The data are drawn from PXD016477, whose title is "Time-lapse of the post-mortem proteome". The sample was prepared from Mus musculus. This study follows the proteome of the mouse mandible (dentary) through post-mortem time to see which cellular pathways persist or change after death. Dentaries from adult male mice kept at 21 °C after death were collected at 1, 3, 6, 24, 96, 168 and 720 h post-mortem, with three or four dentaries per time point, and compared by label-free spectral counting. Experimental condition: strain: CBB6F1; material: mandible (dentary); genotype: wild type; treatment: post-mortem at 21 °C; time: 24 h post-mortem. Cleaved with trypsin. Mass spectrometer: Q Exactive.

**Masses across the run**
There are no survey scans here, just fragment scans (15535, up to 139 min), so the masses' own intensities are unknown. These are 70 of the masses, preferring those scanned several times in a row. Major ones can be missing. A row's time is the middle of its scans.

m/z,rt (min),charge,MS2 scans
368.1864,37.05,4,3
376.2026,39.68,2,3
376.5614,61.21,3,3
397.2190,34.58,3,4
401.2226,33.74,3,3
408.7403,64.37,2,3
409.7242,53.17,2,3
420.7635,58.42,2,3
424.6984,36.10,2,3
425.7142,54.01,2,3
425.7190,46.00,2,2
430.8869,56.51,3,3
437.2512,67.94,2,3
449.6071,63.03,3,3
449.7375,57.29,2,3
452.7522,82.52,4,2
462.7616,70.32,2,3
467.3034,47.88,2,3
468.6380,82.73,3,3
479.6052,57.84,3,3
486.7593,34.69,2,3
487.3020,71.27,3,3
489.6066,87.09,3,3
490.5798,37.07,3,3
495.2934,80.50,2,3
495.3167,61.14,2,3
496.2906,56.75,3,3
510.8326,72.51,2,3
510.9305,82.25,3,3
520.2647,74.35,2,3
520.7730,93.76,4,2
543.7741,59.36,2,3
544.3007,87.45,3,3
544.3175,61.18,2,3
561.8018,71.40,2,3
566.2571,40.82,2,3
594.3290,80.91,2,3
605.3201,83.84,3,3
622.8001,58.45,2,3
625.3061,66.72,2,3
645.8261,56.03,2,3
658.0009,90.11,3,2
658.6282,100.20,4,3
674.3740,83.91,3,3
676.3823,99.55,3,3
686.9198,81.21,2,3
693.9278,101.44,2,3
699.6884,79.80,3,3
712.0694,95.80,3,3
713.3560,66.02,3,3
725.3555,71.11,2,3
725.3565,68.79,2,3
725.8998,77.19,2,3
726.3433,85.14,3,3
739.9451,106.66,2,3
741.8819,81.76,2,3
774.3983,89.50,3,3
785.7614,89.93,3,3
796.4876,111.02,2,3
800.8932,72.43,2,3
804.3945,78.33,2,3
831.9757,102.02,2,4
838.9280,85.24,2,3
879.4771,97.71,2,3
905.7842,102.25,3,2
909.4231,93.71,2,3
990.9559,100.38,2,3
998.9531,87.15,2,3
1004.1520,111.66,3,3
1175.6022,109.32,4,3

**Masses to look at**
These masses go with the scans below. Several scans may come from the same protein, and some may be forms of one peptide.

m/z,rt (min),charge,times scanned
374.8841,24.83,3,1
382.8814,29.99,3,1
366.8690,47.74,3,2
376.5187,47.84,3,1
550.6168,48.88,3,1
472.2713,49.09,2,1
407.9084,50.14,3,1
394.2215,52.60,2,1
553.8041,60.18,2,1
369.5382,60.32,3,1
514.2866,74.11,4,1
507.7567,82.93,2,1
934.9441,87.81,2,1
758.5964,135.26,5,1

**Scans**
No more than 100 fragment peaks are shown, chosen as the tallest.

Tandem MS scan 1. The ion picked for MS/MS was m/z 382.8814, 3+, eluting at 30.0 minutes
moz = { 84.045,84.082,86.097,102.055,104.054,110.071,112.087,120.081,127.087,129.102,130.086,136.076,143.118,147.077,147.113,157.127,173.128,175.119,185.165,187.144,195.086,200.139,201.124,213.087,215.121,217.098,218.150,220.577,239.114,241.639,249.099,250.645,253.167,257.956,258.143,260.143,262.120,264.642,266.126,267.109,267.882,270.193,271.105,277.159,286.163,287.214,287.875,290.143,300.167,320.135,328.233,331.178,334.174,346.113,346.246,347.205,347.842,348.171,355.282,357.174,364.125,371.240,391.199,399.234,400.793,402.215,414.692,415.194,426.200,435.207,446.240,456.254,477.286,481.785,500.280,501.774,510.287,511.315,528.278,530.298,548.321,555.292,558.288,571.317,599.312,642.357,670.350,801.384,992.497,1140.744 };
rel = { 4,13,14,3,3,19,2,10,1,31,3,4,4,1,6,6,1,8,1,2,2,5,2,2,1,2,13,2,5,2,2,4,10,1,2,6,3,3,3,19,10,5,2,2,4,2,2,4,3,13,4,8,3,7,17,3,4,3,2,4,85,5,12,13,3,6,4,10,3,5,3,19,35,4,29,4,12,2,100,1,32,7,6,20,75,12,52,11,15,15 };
Fragment matches: y1 +K (147.113), y2 +A (218.150), y3 +K (346.246), y4 +M (477.286), y5 +A (548.321), b2 +LR (270.193), b3 +E (399.234), b4 +E (528.278), b4++ (264.642), b5 +A (599.312), b6 +A (670.350), b7 +M (801.384), y1-H2O (129.102), y1-NH3 (130.086), y2-H2O (200.139), y2-NH3 (201.124), y3-H2O (328.233), b2-NH3 (253.167), b2-NH3++ (127.087), a3 (371.240), a4 (500.280), a5 (571.317), a6 (642.357), internal-MK (260.143), internal-AMK (331.178), internal-AAMK (402.215), internal-REE (415.194), Imm-E-H2O (84.045), Imm-K-NH3 (84.082), Imm-L/I (86.097), Imm-E (102.055), Imm-M (104.054), Imm-R-NH3 (112.087)
Proposed peptides:
* LREEAAMKAK - 0.99
From: Protein FAM162A (Fam162a, Q9D6U8)

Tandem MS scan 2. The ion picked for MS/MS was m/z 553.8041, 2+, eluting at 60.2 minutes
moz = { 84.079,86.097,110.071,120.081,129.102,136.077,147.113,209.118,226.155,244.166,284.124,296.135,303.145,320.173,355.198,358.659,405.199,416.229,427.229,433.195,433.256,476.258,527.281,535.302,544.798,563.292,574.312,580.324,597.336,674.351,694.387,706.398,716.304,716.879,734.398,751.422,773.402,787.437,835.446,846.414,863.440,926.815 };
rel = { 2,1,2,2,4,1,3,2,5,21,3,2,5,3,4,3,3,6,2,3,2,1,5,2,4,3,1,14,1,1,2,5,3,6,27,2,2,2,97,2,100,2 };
Fragment matches: y1 +K (147.113), y2 +P (244.166), y5 +PGE (527.281), y6 +F (674.351), y7 +L (787.437), b2 +YR (320.173), b3 +L (433.256), b4 +F (580.324), b6 +PG (734.398), b7 +E (863.440), y1-H2O (129.102), y2-H2O (226.155), y3-H2O (355.198), b2-NH3 (303.145), b3-NH3 (416.229), b4-NH3 (563.292), b7-NH3 (846.414), a7 (835.446), parent-H2O++ (544.798), internal-PGE (284.124), Imm-L/I (86.097), Imm-F (120.081), Imm-Y (136.077)
Proposed peptides:
* YRLFPGEPK - 0.99
From: Matrix metalloproteinase-20 (Mmp20, P57748)

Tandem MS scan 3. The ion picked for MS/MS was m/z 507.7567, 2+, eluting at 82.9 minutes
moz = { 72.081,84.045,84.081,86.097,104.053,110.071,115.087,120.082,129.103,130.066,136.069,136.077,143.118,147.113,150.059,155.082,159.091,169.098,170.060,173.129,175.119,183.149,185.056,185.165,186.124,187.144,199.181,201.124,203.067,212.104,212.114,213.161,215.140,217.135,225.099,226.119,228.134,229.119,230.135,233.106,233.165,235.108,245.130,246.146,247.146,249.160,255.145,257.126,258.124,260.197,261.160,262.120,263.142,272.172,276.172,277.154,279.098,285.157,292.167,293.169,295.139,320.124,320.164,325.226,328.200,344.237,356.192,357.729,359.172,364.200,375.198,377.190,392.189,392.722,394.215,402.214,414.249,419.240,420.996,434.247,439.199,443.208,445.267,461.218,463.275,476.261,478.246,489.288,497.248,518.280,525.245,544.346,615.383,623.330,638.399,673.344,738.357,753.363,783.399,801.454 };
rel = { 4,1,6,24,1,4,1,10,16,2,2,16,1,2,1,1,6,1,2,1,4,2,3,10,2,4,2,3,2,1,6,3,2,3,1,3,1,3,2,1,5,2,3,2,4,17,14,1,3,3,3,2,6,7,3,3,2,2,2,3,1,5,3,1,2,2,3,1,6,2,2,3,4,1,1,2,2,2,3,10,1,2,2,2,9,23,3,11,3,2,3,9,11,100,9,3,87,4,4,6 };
Fragment matches: y1 +R (175.119), y2 +P (272.172), y3 +F (419.240), y4 +G (476.261), y5 +F (623.330), y6 +D (738.357), b2 +IY (277.154), y2-NH3 (255.145), y3-NH3 (402.214), a2 (249.160), internal-FP-CO (217.135), internal-FP (245.130), internal-YD (279.098), internal-DFG (320.124), Imm-L/I (86.097), Imm-F (120.082), Imm-Y (136.077)
Proposed peptides:
* IYDFGFPR - 0.99
From: Matrix metalloproteinase-20 (Mmp20, P57748)

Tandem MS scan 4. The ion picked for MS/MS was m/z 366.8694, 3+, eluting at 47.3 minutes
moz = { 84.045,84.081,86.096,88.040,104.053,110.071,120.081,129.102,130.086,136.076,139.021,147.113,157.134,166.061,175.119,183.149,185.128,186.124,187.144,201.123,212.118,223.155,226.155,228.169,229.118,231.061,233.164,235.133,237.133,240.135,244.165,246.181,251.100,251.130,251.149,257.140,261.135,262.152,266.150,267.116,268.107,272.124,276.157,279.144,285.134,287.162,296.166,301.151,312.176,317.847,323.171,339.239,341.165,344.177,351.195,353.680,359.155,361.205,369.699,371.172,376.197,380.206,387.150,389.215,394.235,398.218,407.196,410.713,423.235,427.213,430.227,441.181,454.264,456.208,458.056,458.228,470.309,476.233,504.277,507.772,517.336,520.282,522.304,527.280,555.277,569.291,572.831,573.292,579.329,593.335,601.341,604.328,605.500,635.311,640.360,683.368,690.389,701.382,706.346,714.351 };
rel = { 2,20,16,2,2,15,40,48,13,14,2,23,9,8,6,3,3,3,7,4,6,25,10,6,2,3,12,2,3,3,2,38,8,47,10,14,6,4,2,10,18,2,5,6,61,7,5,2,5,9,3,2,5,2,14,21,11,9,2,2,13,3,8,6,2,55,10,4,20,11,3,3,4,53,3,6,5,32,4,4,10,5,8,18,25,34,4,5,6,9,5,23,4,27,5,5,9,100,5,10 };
Fragment matches: y1 +K (147.113), y2 +V (246.181), y3 +D (361.205), y4 +D (476.233), y5 +K (604.328), y6 +P (701.382), y6++ (351.195), y8+++ +HL (317.847), b2 +FH (285.134), b3 +L (398.218), b6++ +PKD (369.699), b7++ +D (427.213), y1-H2O (129.102), y1-NH3 (130.086), y2-H2O (228.169), y3-NH3 (344.177), y4-H2O (458.228), y6-H2O (683.368), b3-H2O (380.206), a2 (257.140), internal-LPK (339.239), internal-KDD (359.155), internal-LPKD (454.264), internal-PKDD (456.208), internal-PKDDV (555.277), Imm-K-NH3 (84.081), Imm-L/I (86.096), Imm-D (88.040), Imm-H (110.071), Imm-F (120.081)
Proposed peptides:
* FHLPKDDVK - 0.99
From: Matrix metalloproteinase-20 (Mmp20, P57748)

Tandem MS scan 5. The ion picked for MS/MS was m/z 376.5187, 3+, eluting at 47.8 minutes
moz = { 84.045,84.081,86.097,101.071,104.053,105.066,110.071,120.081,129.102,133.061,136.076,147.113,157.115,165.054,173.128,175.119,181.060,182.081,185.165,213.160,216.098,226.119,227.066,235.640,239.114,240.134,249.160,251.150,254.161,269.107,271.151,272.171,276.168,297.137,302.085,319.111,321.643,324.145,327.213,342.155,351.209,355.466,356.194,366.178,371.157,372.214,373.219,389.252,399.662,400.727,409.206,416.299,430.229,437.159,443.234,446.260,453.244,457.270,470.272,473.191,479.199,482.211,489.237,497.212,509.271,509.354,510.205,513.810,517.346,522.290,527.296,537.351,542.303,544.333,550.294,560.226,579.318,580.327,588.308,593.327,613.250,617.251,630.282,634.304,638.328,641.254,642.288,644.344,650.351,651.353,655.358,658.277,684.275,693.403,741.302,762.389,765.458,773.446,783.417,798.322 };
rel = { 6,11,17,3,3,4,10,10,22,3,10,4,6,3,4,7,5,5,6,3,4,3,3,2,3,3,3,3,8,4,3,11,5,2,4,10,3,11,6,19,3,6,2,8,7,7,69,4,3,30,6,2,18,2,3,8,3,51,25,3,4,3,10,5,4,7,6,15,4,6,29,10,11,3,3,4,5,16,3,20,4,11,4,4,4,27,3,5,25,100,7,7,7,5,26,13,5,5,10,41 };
Fragment matches: y2 +RT (276.168), y3 +P (373.219), y4 +P (470.272), y4++ (235.640), y5 +G (527.296), y6 +Q (655.358), b3 +GFH (342.155), b4 +M (473.191), b6 +QG (658.277), y3-NH3 (356.194), y4-NH3 (453.244), y6-NH3 (638.328), b3-H2O (324.145), b6-NH3 (641.254), a6 (630.282), Imm-Q-NH3 (84.045), Imm-Q (101.071), Imm-M (104.053), Imm-H (110.071), Imm-F (120.081)
Proposed peptides:
* GFHMQGPPRT - 0.99
From: Matrix metalloproteinase-20 (Mmp20, P57748)

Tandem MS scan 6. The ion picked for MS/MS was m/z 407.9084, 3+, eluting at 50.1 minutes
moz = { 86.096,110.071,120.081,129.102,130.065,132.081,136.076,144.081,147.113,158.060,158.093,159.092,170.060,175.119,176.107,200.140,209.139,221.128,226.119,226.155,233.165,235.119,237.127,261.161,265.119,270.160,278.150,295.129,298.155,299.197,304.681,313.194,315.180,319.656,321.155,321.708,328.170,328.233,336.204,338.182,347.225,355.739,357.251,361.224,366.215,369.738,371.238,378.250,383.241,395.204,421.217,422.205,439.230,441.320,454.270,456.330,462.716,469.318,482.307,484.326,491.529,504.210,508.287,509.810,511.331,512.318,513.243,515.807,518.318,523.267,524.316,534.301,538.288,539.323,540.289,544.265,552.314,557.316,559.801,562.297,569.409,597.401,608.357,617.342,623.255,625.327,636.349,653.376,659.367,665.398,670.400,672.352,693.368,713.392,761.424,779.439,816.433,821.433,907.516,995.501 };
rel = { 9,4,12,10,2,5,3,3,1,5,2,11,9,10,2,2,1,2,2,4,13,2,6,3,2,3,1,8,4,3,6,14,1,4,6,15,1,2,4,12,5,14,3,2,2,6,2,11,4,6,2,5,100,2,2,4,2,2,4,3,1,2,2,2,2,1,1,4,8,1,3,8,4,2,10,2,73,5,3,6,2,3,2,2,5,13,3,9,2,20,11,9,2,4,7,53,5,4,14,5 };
Fragment matches: y1 +R (175.119), y2 +Y (338.182), y3 +T (439.230), y4 +L (552.314), y5 +I (665.398), y6 +N (779.439), y7++ +K (454.270), y8++ +K (518.318), b2 +WK (315.180), b2++ (158.093), b4 +KN (557.316), b5 +I (670.400), y2-NH3 (321.155), y3-H2O (421.217), y3-NH3 (422.205), y4-H2O (534.301), y6-H2O (761.424), y8-NH3++ (509.810), b2-NH3 (298.155), b4-NH3 (540.289), b4-H2O++ (270.160), b5-NH3 (653.376), b6-H2O++ (383.241), internal-TY (265.119), internal-KKN (371.238), internal-KKNI (484.326), Imm-L/I (86.096), Imm-Y (136.076), Imm-W (159.092)
Proposed peptides:
* WKKNILTYR - 0.99
From: Matrix metalloproteinase-20 (Mmp20, P57748)

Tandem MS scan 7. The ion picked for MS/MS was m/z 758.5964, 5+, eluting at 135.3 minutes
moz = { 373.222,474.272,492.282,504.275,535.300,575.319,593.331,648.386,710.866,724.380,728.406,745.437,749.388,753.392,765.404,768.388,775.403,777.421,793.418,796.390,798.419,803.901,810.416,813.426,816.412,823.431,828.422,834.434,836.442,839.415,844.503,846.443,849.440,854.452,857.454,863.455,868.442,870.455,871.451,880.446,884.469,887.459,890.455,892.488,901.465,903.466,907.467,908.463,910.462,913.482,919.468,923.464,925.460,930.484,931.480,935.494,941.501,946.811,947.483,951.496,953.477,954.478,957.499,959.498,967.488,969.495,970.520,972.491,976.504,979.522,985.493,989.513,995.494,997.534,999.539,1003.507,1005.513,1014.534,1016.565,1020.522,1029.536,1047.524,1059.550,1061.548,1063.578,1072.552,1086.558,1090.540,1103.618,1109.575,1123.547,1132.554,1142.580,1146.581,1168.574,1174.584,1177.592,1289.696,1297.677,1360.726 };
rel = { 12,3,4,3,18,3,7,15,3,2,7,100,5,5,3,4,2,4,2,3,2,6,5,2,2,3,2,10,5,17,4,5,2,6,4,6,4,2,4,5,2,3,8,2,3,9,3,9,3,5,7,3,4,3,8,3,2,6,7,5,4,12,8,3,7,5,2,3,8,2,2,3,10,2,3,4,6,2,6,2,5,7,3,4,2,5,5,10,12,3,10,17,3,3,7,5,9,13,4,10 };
Fragment matches: y4 (535.300), y5 +L (648.386), y6 +P (745.437), y6++ (373.222), y7 +V (844.503), y10 +STA (1103.618), y11 +W (1289.696), y12 +A (1360.726), y13++ +H (749.388), b4 (492.282), b5 +T (593.331), b7 +PS (777.421), b8 +M (908.463), b9 +S (995.494), b16++ (868.442), b21++ (1146.581), b22+++ +H (810.416), y6-NH3 (728.406), b4-H2O (474.272), b5-H2O (575.319), b8-H2O (890.455), a9 (967.488)
Proposed peptides:
* ISKYTPSMSPTEVDKAIQMALHAWSTAVPLNFVR - 0.90
From: Matrix metalloproteinase-20 (Mmp20, P57748)

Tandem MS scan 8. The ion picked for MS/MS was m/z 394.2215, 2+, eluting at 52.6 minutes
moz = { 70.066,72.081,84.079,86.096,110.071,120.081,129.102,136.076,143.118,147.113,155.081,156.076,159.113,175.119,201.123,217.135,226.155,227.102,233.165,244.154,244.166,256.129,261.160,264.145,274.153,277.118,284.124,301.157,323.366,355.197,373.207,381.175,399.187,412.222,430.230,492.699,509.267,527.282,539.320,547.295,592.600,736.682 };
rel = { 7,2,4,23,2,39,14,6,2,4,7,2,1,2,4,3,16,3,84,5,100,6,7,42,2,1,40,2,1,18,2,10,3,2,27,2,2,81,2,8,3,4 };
Relative to scan 2, this peptide measures about 319.17 Da lighter. Shared peaks include that scan's y1, y2 and y5. Shifted by that mass: scan 2's b4 to 261.160 (b2 here).
Fragment matches: y1 +K (147.113), y2 +P (244.166), y3 +E (373.207), y4 +G (430.230), y5 +P (527.282), y5++ (264.145), b2 +LF (261.160), y1-H2O (129.102), y2-H2O (226.155), y3-H2O (355.197), y4-H2O (412.222), y5-H2O (509.267), a2 (233.165), internal-PG (155.081), internal-EP (227.102), internal-PGE (284.124), internal-PGEP (381.175), Imm-P (70.066), Imm-L/I (86.096), Imm-F (120.081)
Proposed peptides:
* LFPGEPK - 0.98
From: Matrix metalloproteinase-20 (Mmp20, P57748)

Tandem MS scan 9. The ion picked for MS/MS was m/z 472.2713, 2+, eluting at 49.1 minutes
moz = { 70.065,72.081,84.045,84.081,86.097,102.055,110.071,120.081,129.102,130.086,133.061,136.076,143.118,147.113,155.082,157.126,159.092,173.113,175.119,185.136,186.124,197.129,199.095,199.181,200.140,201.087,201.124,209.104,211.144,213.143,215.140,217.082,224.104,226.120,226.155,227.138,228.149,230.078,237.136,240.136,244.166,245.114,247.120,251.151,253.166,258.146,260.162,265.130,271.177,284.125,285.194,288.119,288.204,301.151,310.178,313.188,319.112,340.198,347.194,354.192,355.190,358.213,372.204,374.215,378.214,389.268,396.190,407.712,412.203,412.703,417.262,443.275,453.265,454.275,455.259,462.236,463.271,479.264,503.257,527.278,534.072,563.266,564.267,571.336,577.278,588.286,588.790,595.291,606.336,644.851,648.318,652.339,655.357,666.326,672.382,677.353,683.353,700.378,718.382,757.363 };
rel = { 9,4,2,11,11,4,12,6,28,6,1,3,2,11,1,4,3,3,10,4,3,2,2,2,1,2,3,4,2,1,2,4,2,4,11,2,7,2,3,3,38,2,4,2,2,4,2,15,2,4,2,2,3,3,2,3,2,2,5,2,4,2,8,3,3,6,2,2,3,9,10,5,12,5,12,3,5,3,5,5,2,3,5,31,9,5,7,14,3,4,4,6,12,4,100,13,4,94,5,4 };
Relative to scan 8, this peptide measures about 156.10 Da heavier. Recurring here: scan 8's y1, y2 and y5. Moved by the same mass: that scan's b2 to 417.262 (b3 here).
Fragment matches: y1 +K (147.113), y2 +P (244.166), y5 +PGE (527.278), b3 +RLF (417.262), b5 +PG (571.336), b6 +E (700.378), y1-H2O (129.102), y1-NH3 (130.086), y2-H2O (226.155), y2-NH3 (227.138), b2-NH3 (253.166), b6-NH3 (683.353), a3 (389.268), a6 (672.382), parent-H2O++ (463.271), internal-PGE (284.125), internal-LFP (358.213), Imm-P (70.065), Imm-E-H2O (84.045), Imm-K-NH3 (84.081), Imm-L/I (86.097), Imm-E (102.055), Imm-F (120.081)
Proposed peptides:
* RLFPGEPK - 0.95
From: Matrix metalloproteinase-20 (Mmp20, P57748)

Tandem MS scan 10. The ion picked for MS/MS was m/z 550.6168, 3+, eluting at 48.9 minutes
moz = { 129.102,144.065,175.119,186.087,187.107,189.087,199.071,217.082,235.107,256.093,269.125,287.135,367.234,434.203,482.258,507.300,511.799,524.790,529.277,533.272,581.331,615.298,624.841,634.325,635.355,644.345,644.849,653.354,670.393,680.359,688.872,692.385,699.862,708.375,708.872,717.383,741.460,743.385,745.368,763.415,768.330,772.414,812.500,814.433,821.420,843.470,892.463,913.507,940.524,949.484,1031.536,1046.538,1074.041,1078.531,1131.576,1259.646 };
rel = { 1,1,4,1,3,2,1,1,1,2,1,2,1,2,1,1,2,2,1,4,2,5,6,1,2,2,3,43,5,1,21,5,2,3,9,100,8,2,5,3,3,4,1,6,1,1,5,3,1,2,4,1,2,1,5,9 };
Fragment matches: y1 +R (175.119), y4 +FGK (507.300), y6 +GA (635.355), y7 +G (692.385), y8 +A (763.415), y9 +E (892.463), y10++ +R (524.790), y11++ +I (581.331), y12++ +S (624.841), y13++ +G (653.354), y14++ +A (688.872), y15++ +G (717.383), b2 +DT (217.082), y10-NH3 (1031.536), y13-H2O++ (644.345), y13-NH3++ (644.849), y14-NH3++ (680.359), y15-H2O++ (708.375), y15-NH3++ (708.872), b2-H2O (199.071), b3-H2O (256.093), a2 (189.087), internal-GAG (186.087), internal-TGAG (287.135)
Proposed peptides:
* DTGAGSIREAGGAFGKR - 0.99
From: ATPase inhibitor, mitochondrial (Atp5if1, O35143)

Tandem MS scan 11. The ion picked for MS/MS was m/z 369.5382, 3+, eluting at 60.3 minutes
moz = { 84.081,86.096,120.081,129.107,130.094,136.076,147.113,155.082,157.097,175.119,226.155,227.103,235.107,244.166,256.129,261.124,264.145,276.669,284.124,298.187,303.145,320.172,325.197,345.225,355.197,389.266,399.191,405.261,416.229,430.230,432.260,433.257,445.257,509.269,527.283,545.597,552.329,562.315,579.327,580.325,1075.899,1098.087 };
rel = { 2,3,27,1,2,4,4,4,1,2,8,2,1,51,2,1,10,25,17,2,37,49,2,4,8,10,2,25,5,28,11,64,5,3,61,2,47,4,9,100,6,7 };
The same neutral mass as scan 2, at another charge and at about the same time. The peaks in common include that scan's b2, b3, b4, y1, y2 and y5.
Fragment matches: y1 +K (147.113), y2 +P (244.166), y4 +GE (430.230), y5 +P (527.283), y5++ (264.145), b2 +YR (320.172), b3 +L (433.257), b4 +F (580.325), y2-H2O (226.155), y3-H2O (355.197), y5-H2O (509.269), b2-NH3 (303.145), b3-NH3 (416.229), b4-H2O (562.315), a3 (405.261), a4 (552.329), internal-PG (155.082), internal-EP (227.103), internal-PGE (284.124), Imm-K-NH3 (84.081), Imm-L/I (86.096), Imm-F (120.081), Imm-Y (136.076)
Proposed peptides:
* YRLFPGEPK - 0.99
From: Matrix metalloproteinase-20 (Mmp20, P57748)

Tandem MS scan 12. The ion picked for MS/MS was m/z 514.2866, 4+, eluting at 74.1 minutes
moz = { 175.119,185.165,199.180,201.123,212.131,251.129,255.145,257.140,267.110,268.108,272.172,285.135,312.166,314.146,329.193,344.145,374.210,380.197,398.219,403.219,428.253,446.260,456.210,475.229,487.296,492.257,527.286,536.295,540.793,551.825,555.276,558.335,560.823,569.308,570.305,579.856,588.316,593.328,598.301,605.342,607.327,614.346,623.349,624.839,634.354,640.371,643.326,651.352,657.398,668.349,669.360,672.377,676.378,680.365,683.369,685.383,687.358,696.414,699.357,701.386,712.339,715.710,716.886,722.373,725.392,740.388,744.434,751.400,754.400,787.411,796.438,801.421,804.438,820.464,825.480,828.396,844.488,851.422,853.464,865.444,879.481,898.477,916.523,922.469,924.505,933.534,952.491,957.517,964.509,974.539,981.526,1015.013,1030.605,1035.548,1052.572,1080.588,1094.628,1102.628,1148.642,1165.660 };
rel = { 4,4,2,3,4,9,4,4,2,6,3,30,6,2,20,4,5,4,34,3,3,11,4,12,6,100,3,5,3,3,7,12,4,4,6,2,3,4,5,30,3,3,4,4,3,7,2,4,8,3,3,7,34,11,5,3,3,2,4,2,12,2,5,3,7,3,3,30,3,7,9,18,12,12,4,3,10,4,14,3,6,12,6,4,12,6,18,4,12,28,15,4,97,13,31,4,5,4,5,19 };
Compared with scan 4, this peptide measures about 955.53 Da heavier. Shared peaks include scan 4's b2 and b3. Moved by the same mass: scan 4's y1 to 1102.628 (y10 here).
Fragment matches: y1 +R (175.119), y2 +P (272.172), y3 +G (329.193), y4 +Y (492.257), y5 +L (605.342), y6 +A (676.378), y7 +Q (804.438), y9 +GI (974.539), y10 +K (1102.628), y10++ (551.825), b2 +FH (285.135), b3 +L (398.219), b8 (952.491), b9 +K (1080.588), b9++ (540.793), b10++ +G (569.308), b13++ +IQA (725.392), y2-NH3 (255.145), y3-NH3 (312.166), y4-NH3 (475.229), y5-NH3 (588.316), y7-NH3 (787.411), y9-NH3 (957.517), b13-NH3++ (716.886), a2 (257.140), internal-PKDD (456.210), internal-PKDDV (555.276), internal-PKDDVK (683.369)
Proposed peptides:
* FHLPKDDVKGIQALYGPR - 0.99
From: Matrix metalloproteinase-20 (Mmp20, P57748)

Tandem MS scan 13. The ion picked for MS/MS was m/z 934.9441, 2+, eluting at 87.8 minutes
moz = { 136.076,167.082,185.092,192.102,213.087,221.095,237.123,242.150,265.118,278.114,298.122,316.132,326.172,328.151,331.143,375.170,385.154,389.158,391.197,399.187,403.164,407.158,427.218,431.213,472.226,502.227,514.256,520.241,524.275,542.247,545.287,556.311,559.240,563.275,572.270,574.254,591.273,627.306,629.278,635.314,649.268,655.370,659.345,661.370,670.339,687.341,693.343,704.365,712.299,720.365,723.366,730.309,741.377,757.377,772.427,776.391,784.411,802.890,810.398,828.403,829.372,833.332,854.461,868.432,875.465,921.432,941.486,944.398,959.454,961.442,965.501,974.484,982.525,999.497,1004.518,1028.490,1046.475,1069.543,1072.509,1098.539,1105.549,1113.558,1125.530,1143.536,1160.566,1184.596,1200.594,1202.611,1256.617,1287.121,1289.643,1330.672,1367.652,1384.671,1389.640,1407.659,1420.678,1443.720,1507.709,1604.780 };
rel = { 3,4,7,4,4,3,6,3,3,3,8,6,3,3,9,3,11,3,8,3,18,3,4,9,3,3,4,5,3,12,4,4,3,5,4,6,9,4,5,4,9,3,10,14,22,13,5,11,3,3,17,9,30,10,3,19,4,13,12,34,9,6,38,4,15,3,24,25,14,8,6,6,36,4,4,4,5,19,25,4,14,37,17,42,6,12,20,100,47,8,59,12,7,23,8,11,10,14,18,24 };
Fragment matches: y2 +MA (221.095), y6 (661.370), y7 +D (776.391), y8 +V (875.465), y9 +E (1004.518), y10 +T (1105.549), y11 +P (1202.611), y12 +S (1289.643), y13 +M (1420.678), y14 +S (1507.709), y15 +P (1604.780), y15++ (802.890), b2 +YT (265.118), b13 (1407.659), y3-H2O (331.143), y11-H2O (1184.596), b6-H2O (649.268), b13-H2O (1389.640), a2 (237.123), internal-PSM-H2O (298.122), internal-PSM (316.132), internal-PTE (328.151), internal-PSMS (403.164), internal-PTEV (427.218), internal-PTEVD (542.247), internal-PTEVDK (670.339), Imm-Y (136.076)
Proposed peptides:
* YTPSMSPTEVDKAIQMA - 0.99
From: Matrix metalloproteinase-20 (Mmp20, P57748)

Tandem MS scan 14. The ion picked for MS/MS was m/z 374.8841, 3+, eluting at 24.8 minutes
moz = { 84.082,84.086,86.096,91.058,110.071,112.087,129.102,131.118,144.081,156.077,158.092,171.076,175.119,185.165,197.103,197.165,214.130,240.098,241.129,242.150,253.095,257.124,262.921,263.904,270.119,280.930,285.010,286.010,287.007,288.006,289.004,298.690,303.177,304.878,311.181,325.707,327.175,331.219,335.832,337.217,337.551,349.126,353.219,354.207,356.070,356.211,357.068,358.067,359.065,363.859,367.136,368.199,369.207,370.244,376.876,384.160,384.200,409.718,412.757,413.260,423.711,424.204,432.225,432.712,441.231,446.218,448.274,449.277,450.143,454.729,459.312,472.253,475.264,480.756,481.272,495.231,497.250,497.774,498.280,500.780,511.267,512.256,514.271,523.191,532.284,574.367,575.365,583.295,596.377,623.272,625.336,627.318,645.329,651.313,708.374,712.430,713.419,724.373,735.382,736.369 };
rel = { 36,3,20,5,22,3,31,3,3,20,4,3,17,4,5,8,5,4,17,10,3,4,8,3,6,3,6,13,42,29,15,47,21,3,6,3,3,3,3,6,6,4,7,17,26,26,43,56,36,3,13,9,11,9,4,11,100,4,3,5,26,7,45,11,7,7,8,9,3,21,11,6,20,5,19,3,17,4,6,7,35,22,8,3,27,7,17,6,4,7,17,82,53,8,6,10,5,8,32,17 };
Fragment matches: y1 +H (156.077), y2 +N (270.119), y3 +N (384.160), y4 +K (512.256), y5 +L (625.336), y7++ +QQ (441.231), y8++ +I (497.774), b3 +KIQ (370.244), y2-NH3 (253.095), y3-NH3 (367.136), y4-NH3 (495.231), y6-NH3 (736.369), b3-NH3 (353.219), b4-NH3 (481.272), parent-NH3+++ (369.207), Imm-K-NH3 (84.082), Imm-L/I (86.096), Imm-H (110.071)
Proposed peptides:
* KIQQLKNNH - 0.99
From: ATPase inhibitor, mitochondrial (Atp5if1, O35143)

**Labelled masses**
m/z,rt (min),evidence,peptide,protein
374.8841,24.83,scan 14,KIQQLKNNH,Atp5if1
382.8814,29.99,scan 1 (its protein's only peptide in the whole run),LREEAAMKAK,Fam162a (rests on one peptide)
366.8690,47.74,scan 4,FHLPKDDVK,Mmp20
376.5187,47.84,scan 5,GFHMQGPPRT,Mmp20
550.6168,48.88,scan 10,DTGAGSIREAGGAFGKR,Atp5if1
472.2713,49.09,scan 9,RLFPGEPK,Mmp20
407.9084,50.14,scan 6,WKKNILTYR,Mmp20
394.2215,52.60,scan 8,LFPGEPK,Mmp20
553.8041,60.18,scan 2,YRLFPGEPK,Mmp20
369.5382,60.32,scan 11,YRLFPGEPK,Mmp20
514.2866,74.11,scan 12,FHLPKDDVKGIQALYGPR,Mmp20
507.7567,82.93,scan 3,IYDFGFPR,Mmp20
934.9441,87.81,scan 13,YTPSMSPTEVDKAIQMA,Mmp20
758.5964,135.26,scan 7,ISKYTPSMSPTEVDKAIQMALHAWSTAVPLNFVR,Mmp20

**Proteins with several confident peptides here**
- Scans 2, 3, 4, 5, 6, 7, 8, 9, 11, 12 and 13: 10 peptides of Matrix metalloproteinase-20 (Mmp20, P57748). These scans cover residues 107-158, 255-272 and 371-388 of its 482 residues.
- Scans 10 and 14: 2 peptides of ATPase inhibitor, mitochondrial (Atp5if1, O35143). These scans cover residues 34-50 and 98-106 of its 106 residues.